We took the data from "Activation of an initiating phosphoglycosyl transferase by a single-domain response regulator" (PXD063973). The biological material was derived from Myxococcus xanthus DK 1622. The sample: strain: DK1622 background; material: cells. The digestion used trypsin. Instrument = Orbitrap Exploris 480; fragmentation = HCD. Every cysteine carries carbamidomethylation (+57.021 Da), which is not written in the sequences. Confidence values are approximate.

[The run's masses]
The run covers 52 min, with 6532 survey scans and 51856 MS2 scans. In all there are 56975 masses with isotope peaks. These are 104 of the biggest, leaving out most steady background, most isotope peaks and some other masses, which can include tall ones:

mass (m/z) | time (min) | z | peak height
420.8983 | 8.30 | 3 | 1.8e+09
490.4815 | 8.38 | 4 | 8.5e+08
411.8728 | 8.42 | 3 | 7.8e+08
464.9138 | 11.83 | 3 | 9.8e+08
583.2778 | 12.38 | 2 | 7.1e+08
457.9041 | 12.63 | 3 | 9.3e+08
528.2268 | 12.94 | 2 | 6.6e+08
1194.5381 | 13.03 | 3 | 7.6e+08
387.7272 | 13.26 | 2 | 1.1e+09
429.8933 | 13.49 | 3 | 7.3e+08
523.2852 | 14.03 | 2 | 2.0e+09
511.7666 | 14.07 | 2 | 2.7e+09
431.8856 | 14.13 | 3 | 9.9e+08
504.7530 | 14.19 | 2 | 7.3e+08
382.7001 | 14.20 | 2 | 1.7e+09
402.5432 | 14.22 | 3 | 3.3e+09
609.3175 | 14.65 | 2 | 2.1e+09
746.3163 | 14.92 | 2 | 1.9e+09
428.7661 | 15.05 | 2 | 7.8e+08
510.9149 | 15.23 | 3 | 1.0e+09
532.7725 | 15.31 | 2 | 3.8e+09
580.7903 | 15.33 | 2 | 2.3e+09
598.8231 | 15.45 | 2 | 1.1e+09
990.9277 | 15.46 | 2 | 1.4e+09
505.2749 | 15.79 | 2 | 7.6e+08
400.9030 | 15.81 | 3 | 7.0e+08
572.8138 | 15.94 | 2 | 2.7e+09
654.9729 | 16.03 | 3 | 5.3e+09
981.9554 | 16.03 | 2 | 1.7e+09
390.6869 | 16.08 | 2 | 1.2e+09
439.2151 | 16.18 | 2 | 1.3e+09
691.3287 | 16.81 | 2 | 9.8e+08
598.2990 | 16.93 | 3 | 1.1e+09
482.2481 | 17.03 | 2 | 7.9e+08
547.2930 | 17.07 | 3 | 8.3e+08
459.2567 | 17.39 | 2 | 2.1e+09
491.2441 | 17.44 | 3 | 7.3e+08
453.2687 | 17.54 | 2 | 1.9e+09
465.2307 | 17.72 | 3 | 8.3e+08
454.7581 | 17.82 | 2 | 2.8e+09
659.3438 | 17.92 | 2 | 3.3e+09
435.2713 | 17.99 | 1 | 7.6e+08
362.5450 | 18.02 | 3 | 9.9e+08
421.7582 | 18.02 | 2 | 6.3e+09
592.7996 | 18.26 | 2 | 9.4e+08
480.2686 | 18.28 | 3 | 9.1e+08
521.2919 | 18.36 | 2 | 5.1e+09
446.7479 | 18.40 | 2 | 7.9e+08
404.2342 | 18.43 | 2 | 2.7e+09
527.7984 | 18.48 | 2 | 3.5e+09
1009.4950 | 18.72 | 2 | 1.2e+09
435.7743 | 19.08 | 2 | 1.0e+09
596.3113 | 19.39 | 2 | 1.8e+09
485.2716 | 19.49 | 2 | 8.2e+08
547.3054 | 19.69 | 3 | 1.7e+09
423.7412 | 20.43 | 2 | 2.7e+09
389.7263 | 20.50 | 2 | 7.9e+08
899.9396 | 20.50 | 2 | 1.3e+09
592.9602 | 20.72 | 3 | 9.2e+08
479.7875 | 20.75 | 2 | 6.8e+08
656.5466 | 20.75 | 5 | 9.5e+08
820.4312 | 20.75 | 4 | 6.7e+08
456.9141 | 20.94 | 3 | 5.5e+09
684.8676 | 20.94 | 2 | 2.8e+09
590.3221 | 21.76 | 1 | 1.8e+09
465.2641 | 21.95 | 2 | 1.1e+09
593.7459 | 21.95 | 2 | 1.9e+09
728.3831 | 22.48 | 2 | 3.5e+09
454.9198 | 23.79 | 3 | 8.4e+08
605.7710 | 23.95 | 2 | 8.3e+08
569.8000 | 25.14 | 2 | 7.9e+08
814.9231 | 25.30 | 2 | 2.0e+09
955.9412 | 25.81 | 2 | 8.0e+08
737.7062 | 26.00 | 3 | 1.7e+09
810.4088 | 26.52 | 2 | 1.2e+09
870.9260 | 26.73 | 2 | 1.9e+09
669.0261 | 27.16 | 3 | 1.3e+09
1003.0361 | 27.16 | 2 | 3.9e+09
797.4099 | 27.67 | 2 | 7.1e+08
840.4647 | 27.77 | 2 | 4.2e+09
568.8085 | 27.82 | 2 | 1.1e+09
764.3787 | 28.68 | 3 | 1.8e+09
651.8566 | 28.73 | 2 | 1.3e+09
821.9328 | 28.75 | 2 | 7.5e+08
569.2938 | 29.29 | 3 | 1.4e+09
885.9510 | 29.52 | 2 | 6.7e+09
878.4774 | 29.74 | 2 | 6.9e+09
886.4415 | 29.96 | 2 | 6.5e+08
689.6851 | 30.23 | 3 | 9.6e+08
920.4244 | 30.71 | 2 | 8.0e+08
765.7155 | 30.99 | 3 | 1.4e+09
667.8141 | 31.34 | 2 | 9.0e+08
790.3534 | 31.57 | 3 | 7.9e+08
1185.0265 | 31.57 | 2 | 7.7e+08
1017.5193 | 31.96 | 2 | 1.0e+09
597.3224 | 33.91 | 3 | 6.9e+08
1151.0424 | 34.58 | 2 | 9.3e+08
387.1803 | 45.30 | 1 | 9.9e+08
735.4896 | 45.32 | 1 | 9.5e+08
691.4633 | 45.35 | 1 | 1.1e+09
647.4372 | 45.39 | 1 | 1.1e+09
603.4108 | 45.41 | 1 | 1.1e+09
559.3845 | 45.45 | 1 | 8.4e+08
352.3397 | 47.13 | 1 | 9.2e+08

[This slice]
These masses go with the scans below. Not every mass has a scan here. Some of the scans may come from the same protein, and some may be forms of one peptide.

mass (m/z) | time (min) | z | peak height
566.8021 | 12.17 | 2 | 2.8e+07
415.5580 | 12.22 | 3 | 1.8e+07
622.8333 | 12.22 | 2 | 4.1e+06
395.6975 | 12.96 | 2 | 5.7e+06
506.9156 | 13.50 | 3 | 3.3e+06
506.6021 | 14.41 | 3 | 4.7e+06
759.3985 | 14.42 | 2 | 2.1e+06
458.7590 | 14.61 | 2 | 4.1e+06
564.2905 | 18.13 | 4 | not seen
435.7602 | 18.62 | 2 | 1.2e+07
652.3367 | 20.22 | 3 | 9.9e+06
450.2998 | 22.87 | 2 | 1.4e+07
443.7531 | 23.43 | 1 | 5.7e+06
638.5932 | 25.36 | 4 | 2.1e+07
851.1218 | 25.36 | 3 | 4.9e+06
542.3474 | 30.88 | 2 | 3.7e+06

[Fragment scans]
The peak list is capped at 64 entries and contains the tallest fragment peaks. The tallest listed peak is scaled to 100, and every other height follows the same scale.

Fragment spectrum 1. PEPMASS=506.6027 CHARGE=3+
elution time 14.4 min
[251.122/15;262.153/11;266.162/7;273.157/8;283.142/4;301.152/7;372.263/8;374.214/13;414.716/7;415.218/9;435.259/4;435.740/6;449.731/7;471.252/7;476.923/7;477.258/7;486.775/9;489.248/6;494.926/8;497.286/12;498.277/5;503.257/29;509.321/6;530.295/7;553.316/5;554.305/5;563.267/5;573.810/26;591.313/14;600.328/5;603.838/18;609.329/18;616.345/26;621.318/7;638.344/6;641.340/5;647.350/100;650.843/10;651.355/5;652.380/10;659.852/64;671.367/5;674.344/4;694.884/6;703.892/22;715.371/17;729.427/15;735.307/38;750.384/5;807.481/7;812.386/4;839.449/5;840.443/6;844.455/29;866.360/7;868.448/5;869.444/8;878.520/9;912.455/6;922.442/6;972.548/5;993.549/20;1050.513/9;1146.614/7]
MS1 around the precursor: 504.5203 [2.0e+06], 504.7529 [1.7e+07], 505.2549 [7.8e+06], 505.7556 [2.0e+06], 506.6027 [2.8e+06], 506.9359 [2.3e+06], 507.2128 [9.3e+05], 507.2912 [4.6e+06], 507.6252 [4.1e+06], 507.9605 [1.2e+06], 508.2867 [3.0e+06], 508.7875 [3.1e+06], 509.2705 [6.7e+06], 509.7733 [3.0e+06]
Shortlist:
1. AQTASSKDLLEQAR	secure, 99%
What each peak is:
273.157,a3
283.142,b3-H2O
301.152,b3
374.214,y3
486.775,y8(2+)
503.257,y4
530.295,y9(2+)
573.810,y10(2+)
600.328,y11-H2O(2+)
609.329,y11(2+)
616.345,y5
650.843,y12-H2O(2+)
659.852,y12(2+)
674.344,b7
715.371,y13-NH3(2+)
729.427,y6
844.455,y7
972.548,y8
1146.614,y10
Likely interfering peptide: ILSGGVDANALHKPK, charge 3, m/z 507.29; its peaks: y3 372.263, y4 509.321, y7 807.481, y8 878.520, y9 993.549

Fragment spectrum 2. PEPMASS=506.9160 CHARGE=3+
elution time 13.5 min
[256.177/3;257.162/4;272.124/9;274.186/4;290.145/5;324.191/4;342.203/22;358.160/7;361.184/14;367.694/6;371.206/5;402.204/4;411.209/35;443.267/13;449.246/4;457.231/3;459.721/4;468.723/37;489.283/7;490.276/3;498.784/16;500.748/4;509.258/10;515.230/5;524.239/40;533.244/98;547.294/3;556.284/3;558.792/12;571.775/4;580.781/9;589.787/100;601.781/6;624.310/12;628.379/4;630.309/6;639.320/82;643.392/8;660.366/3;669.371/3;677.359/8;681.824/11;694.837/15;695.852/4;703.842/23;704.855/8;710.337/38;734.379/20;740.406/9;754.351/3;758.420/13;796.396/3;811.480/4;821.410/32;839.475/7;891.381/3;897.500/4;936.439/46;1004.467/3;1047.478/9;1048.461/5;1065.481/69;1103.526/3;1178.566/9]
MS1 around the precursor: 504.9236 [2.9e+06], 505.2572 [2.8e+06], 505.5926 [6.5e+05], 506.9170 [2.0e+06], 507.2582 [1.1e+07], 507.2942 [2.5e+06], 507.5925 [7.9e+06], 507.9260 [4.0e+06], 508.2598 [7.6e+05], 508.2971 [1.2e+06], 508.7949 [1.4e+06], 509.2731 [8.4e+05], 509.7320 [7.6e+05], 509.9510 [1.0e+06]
Shortlist:
1. VGDMVQAGVDSERR	probable, 90%
What each peak is:
272.124,b3
500.748,y9-NH3(2+)
509.258,y9(2+)
547.294,y4
558.792,y10(2+)
624.310,y11(2+)
681.824,y12(2+)
710.337,y13(2+)

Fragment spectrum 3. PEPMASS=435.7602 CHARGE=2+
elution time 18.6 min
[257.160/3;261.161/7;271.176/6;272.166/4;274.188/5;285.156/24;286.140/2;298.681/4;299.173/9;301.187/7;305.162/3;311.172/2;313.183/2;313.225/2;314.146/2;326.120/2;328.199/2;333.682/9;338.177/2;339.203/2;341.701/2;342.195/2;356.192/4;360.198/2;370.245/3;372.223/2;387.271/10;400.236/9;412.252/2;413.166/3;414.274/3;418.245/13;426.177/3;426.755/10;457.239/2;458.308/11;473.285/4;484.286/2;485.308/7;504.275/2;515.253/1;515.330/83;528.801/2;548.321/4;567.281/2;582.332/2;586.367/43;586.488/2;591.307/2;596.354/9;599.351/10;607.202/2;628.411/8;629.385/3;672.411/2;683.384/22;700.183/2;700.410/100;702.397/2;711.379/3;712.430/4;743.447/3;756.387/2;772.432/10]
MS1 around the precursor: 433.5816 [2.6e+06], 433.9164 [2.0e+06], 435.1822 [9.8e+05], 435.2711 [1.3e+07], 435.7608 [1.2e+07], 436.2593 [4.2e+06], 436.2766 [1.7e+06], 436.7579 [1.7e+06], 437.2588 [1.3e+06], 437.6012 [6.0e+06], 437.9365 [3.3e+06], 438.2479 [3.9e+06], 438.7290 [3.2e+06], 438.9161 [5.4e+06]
Shortlist:
1. GINAGALVR	secure, 98%
What each peak is:
257.160,a3
274.188,y2
285.156,b3
299.173,int INA
314.146,int NAGA
328.199,a4
342.195,y7-NH3(2+)
356.192,b4
370.245,y3-NH3
387.271,y3
426.755,precursor-H2O(2+)
458.308,y4
515.330,y5
586.367,y6
683.384,y7-NH3
700.410,y7

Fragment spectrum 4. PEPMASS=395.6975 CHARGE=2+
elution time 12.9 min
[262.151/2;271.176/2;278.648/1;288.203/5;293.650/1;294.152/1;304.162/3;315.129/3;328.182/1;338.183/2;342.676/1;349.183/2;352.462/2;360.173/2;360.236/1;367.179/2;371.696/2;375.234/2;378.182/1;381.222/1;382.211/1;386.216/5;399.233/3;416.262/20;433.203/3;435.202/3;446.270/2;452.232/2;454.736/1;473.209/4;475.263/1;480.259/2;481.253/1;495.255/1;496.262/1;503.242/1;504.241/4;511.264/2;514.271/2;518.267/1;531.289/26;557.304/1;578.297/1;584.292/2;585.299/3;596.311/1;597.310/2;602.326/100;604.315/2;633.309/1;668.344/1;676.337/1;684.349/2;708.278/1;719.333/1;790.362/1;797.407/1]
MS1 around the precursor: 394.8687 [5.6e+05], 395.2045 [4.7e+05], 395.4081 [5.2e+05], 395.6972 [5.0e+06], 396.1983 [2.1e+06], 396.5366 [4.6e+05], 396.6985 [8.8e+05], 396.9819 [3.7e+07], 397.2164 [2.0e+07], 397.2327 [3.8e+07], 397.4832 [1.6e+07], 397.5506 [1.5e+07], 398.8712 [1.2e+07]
Shortlist:
1. GMADQLR	secure, 99%
What each peak is:
271.176,y2-NH3
288.203,y2
315.129,int ADQ
399.233,y3-NH3
416.262,y3
514.271,y4-NH3
531.289,y4
585.299,y5-NH3
602.326,y5

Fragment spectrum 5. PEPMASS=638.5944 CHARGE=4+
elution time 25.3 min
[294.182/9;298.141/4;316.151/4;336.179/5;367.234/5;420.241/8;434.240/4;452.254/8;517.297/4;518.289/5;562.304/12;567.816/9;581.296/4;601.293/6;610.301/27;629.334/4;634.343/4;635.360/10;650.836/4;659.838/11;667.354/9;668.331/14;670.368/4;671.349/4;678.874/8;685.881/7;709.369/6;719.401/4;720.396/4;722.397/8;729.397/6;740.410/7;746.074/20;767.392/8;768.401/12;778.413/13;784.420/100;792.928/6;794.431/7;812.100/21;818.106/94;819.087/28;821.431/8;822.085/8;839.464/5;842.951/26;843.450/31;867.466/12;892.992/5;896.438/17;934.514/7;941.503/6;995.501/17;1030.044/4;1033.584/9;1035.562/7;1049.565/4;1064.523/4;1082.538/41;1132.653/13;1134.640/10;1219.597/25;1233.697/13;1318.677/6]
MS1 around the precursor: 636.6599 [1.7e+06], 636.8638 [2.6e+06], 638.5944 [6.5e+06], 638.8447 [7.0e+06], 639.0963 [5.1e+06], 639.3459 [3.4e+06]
Shortlist:
1. VTDAQRPVPGLVVHSVEVSEGTFK	secure, 99%
What each peak is:
294.182,y2
298.141,b3-H2O
316.151,b3
336.179,b6(2+)
367.234,int VPGL
434.240,b8(2+)
452.254,y4
562.304,y16(3+)
567.816,b11(2+)
581.296,y5
601.293,y11-H2O(2+)
610.301,y11(2+)
634.343,precursor-NH3(4+)
650.836,y12-H2O(2+)
659.838,y12(2+)
668.331,y6
671.349,b6
709.369,y13(2+)
722.397,y20(3+)
740.410,a7
746.074,y21(3+)
767.392,y7
768.401,b7
784.420,y22(3+)
794.431,y15(2+)
818.106,y23(3+)
842.951,y16(2+)
843.450,y16(2+)+i
867.466,b8
892.992,b17(2+)
896.438,y8
995.501,y9
1064.523,y10-H2O
1082.538,y10
1134.640,b11
1219.597,y11
1233.697,b12
1318.677,y12

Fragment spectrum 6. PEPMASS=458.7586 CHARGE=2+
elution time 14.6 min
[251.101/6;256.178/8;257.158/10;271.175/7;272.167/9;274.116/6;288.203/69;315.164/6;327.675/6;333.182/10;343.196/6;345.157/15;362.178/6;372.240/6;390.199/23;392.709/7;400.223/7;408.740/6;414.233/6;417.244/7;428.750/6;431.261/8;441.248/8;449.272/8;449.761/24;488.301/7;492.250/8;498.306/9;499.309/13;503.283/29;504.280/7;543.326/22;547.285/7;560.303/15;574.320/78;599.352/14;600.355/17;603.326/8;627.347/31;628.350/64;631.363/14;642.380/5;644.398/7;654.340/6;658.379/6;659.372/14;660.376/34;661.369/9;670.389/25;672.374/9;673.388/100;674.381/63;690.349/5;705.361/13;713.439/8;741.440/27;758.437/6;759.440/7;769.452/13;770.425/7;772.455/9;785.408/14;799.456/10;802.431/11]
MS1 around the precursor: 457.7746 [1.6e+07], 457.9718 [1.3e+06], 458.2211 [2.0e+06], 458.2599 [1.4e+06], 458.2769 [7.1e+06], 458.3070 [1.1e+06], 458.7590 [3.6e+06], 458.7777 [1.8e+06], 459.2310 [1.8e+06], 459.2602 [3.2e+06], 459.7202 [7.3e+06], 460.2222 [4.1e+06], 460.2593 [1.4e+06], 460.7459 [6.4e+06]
Shortlist:
1. SGVVAIGGEK	secure, 99%
What each peak is:
315.164,y3-H2O
343.196,b4
390.199,y4
414.233,b5
503.283,y5
574.320,y6
673.388,y7
772.455,y8

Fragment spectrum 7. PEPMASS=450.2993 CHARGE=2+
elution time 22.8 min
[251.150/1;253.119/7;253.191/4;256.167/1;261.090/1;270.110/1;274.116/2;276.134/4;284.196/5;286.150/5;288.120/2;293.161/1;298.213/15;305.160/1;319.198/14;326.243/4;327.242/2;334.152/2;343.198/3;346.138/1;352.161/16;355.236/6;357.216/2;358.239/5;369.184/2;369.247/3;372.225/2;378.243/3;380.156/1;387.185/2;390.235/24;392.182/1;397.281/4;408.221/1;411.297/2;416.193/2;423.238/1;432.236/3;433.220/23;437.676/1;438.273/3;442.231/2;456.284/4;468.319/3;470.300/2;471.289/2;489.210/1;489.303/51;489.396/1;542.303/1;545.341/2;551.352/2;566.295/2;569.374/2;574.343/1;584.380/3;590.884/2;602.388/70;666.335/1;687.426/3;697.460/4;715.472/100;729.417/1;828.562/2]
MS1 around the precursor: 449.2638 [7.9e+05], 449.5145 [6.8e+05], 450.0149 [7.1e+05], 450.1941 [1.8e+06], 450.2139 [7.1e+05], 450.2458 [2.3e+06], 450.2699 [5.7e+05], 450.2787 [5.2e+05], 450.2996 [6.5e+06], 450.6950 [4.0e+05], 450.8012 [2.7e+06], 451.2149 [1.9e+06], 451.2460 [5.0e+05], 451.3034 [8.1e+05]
Shortlist:
1. AIILVAATK	secure, 99%
What each peak is:
284.196,int LVA
298.213,b3
319.198,y3
326.243,int ILV
343.198,int VAAT
355.236,int LVAA
358.239,y7(2+)
372.225,y4-H2O
390.235,y4
397.281,int ILVA
411.297,b4
471.289,y5-H2O
489.303,y5
584.380,y6-H2O
602.388,y6
697.460,y7-H2O
715.472,y7
828.562,y8

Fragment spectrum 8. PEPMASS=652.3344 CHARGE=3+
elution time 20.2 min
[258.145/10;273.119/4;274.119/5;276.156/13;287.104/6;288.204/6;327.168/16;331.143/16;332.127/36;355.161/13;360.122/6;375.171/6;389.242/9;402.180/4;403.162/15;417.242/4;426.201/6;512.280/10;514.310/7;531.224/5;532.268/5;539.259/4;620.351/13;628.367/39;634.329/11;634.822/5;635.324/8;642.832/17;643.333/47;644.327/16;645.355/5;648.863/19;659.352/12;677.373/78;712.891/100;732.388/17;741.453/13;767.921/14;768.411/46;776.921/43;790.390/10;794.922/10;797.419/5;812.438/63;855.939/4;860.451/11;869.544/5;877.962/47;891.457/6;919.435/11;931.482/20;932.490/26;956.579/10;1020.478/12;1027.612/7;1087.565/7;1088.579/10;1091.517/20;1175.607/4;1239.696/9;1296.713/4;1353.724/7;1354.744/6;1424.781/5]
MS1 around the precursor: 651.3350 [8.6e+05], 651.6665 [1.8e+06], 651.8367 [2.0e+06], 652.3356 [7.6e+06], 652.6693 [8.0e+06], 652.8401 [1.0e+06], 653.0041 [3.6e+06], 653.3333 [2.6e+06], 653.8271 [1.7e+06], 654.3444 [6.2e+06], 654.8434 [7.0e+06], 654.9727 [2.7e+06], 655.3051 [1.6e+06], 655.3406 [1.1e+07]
Shortlist:
1. AEMAQAGGPDASKLPAALEK	secure, 99%
What each peak is:
258.145,y2-H2O
276.156,y2
331.143,int MAQ
332.127,b3
375.171,a4
389.242,y3
402.180,int MAQA
403.162,b4
514.310,y10(2+)
531.224,b5
620.351,y12(2+)
628.367,y6
648.863,y13(2+)
677.373,y14(2+)
712.891,y15(2+)
741.453,y7
767.921,y16-H2O(2+)
768.411,y16-NH3(2+)
776.921,y16(2+)
812.438,y17(2+)
869.544,y8
877.962,y18(2+)
956.579,y9
1027.612,y10
1239.696,y12
1296.713,y13
1353.724,y14
1424.781,y15
Likely interfering peptide: QSGVAQSIDELR, charge 2, m/z 651.84; its peaks: b3 273.119, y2 288.204, y5 645.355, y6 732.388, y7 860.451, y8 931.482

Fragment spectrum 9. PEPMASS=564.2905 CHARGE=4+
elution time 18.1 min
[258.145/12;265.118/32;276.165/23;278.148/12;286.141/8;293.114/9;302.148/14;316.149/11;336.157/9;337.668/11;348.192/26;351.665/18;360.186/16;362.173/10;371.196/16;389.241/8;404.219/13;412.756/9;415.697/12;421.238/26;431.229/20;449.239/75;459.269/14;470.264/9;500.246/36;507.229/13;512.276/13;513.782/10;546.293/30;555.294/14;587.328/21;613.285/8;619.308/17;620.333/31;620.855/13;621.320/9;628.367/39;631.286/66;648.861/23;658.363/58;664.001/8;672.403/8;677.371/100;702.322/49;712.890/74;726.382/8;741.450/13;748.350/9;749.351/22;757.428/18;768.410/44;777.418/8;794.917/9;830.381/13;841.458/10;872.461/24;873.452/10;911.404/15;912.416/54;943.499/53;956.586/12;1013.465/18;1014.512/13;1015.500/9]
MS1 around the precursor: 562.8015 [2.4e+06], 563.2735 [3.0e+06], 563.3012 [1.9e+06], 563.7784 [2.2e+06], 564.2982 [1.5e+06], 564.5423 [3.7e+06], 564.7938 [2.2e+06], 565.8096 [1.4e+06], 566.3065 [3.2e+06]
Relative to scan 8, the neutral mass is about 299.15 Da heavier. The peaks in common include scan 8's y3, y6, y7, y13(2+), y14(2+) and y15(2+). Shifted by that mass: scan 8's b3 to 631.286 (b7 here), b4 to 702.322 (b8 here), b5 to 830.381 (b9 here).
Shortlist:
1. GGGKAEMAQAGGPDASKLPAALEK	probable, 90%
What each peak is:
258.145,y2-H2O
316.149,b7(2+)
351.665,b8(2+)
389.241,y3
415.697,b9(2+)
500.246,b6
628.367,y6
631.286,b7
648.861,y13(2+)
677.371,y14(2+)
702.322,b8
712.890,y15(2+)
741.450,y7
748.350,b17-H2O(2+)
768.410,y16-NH3(2+)
830.381,b9

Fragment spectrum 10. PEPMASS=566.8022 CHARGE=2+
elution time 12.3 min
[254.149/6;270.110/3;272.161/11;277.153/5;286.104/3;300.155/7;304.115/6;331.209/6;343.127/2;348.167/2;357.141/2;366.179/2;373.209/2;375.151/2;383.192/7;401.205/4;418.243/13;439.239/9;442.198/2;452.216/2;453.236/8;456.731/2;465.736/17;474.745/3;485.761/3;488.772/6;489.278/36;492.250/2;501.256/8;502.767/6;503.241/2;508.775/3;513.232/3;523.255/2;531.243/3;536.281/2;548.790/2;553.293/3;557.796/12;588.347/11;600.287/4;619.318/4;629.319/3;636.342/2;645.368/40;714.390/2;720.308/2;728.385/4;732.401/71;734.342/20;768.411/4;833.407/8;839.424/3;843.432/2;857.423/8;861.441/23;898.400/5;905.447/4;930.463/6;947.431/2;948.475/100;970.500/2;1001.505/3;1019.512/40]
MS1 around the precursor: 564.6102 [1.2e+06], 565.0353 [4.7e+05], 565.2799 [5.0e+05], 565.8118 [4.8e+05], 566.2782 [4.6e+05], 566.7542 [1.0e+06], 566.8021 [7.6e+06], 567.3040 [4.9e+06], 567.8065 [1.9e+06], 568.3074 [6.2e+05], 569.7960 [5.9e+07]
Shortlist:
1. IASESGVASGVR	secure, 99%
What each peak is:
254.149,b3-H2O
272.161,b3
286.104,int SES-H2O
304.115,int SES
331.209,y3
373.209,a4
375.151,int ASES
383.192,b4-H2O
401.205,b4
418.243,y4
465.736,y10-H2O(2+)
474.745,y10(2+)
489.278,y5
501.256,y11-H2O(2+)
557.796,precursor-H2O(2+)
588.347,y6
645.368,y7
714.390,y8-H2O
732.401,y8
843.432,y9-H2O
861.441,y9
930.463,y10-H2O
948.475,y10
1001.505,y11-H2O
1019.512,y11

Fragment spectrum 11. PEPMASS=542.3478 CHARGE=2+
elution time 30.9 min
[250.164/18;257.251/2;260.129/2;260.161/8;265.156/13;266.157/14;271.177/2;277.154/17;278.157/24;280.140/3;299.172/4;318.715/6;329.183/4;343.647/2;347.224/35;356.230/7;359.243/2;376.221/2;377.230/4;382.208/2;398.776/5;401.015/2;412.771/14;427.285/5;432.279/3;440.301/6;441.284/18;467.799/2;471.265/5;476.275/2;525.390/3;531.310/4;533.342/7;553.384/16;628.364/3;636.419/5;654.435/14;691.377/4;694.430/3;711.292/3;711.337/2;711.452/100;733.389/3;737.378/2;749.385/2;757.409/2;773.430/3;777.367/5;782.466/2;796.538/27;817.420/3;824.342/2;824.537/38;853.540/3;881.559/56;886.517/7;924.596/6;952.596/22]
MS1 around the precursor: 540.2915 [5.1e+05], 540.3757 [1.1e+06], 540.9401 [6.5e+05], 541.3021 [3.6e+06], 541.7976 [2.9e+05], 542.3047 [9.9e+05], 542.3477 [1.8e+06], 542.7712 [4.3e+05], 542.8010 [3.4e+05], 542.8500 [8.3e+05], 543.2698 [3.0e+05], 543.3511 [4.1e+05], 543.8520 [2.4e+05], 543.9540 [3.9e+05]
Shortlist:
1. RIVALTGIGAL	secure, 99%
What each peak is:
260.161,y3
299.172,int GIGA
318.715,b6-H2O(2+)
329.183,int TGIG
347.224,b7-H2O(2+)
356.230,b7(2+)
412.771,b8(2+)
432.279,b9-H2O(2+)
440.301,b4
441.284,b9(2+)
467.799,b10-H2O(2+)
525.390,a5
531.310,y6
533.342,precursor-H2O(2+)
553.384,b5
636.419,b6-H2O
654.435,b6
694.430,b7-NH3
711.452,b7
796.538,a8
824.537,b8
881.559,b9
924.596,a10
952.596,b10

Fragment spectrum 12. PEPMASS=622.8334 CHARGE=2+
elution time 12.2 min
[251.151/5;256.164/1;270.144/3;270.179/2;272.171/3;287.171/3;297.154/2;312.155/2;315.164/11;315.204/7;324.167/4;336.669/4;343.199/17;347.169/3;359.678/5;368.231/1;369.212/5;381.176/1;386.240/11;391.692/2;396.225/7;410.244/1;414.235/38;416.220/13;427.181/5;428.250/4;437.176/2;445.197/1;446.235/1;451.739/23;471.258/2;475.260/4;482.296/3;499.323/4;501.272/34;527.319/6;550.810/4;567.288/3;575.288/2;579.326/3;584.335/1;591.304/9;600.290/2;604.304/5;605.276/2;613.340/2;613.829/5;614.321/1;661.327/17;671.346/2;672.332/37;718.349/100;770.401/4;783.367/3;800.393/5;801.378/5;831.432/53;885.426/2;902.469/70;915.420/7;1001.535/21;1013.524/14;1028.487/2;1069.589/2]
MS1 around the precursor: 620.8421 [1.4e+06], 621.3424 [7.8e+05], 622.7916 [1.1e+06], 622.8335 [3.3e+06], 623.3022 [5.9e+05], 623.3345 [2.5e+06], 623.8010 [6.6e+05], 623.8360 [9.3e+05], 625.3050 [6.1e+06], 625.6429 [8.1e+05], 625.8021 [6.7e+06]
Compared with scan 6, the neutral mass is about 328.15 Da heavier. Shared peaks include that scan's b4 and b5. Shifted by that mass: that scan's y4 to 718.349 (y7 here), y5 to 831.432 (y8 here), y6 to 902.469 (y9 here), y7 to 1001.535 (y10 here).
Shortlist:
1. SGVVAIGGEKDGR	secure, 99%
What each peak is:
256.164,int GVV
270.179,int VVA
297.154,int GEK-H2O
315.164,int GEK
315.204,a4
343.199,b4
347.169,y3
359.678,y7(2+)
386.240,a5
396.225,b5-H2O
414.235,b5
416.220,y8(2+)
451.739,y9(2+)
475.260,y4
499.323,a6
501.272,y10(2+)
527.319,b6
550.810,y11(2+)
584.335,b7
604.304,y5
613.829,precursor-H2O(2+)
614.321,precursor-NH3(2+)
661.327,y6
718.349,y7
770.401,b9
831.432,y8
902.469,y9
1001.535,y10
1013.524,b11

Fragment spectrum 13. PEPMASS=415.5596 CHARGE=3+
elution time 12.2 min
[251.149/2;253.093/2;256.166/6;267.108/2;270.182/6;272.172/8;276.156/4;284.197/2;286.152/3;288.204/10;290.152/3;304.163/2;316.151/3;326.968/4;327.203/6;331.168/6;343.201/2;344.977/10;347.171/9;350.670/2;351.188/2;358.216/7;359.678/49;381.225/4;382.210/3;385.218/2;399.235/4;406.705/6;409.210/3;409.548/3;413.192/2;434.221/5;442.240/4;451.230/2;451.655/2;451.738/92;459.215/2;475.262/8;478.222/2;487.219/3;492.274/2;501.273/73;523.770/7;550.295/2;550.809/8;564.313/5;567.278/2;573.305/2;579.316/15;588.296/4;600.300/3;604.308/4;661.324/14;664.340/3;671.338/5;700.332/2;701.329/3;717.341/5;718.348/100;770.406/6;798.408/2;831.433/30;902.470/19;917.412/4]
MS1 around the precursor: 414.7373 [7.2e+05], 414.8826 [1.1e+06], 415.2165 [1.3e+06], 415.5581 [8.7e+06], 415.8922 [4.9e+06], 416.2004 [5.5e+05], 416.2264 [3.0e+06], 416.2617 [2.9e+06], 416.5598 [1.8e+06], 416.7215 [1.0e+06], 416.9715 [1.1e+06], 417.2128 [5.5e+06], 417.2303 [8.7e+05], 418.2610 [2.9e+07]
The same neutral mass as scan 12, at another charge and at about the same time. The peaks in common include that scan's y6, y7, y7(2+), y8, y9, y9(2+), y10(2+) and y11(2+).
Shortlist:
1. SGVVAIGGEKDGR	secure, 99%
What each peak is:
256.166,int GVV
270.182,int VVA
284.197,int VAI
327.203,int GVVA
331.168,y6(2+)
343.201,b4
347.171,y3
350.670,y7-H2O(2+)
359.678,y7(2+)
451.738,y9(2+)
475.262,y4
501.273,y10(2+)
550.809,y11(2+)
579.316,y12(2+)
604.308,y5
661.324,y6
700.332,y7-H2O
701.329,y7-NH3
718.348,y7
770.406,b9
831.433,y8
902.470,y9
Likely interfering peptide: RVEGHNFDIR, charge 3, m/z 414.88; its peaks: y2 288.204, b3 385.218, b4 442.240, y4 550.295, y5 664.340

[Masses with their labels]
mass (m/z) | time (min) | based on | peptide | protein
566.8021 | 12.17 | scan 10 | IASESGVASGVR | alaS
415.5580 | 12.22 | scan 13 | SGVVAIGGEKDGR | alaS
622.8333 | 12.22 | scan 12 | SGVVAIGGEKDGR | alaS
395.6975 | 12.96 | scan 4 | GMADQLR | alaS
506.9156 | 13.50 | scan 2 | VGDMVQAGVDSERR | alaS
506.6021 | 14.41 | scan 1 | AQTASSKDLLEQAR | alaS
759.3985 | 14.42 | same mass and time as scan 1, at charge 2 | AQTASSKDLLEQAR | alaS
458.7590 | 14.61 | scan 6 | SGVVAIGGEK | alaS
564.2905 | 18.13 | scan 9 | GGGKAEMAQAGGPDASKLPAALEK | alaS
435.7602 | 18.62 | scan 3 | GINAGALVR | alaS
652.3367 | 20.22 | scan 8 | AEMAQAGGPDASKLPAALEK | alaS
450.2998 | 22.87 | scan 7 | AIILVAATK | alaS
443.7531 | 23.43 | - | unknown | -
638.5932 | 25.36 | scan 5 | VTDAQRPVPGLVVHSVEVSEGTFK | alaS
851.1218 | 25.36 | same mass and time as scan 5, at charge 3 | VTDAQRPVPGLVVHSVEVSEGTFK | alaS
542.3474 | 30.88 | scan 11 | RIVALTGIGAL | alaS

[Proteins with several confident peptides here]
- Scans 1, 2, 3, 4, 5, 6, 7, 8, 9, 10, 11, 12 and 13: 12 peptides of Alanine--tRNA ligase (alaS, Q1D084). These scans cover residues 540-577, 702-724, 773-786, 808-814, 819-840, 846-854 and 864-887 of its 898 residues.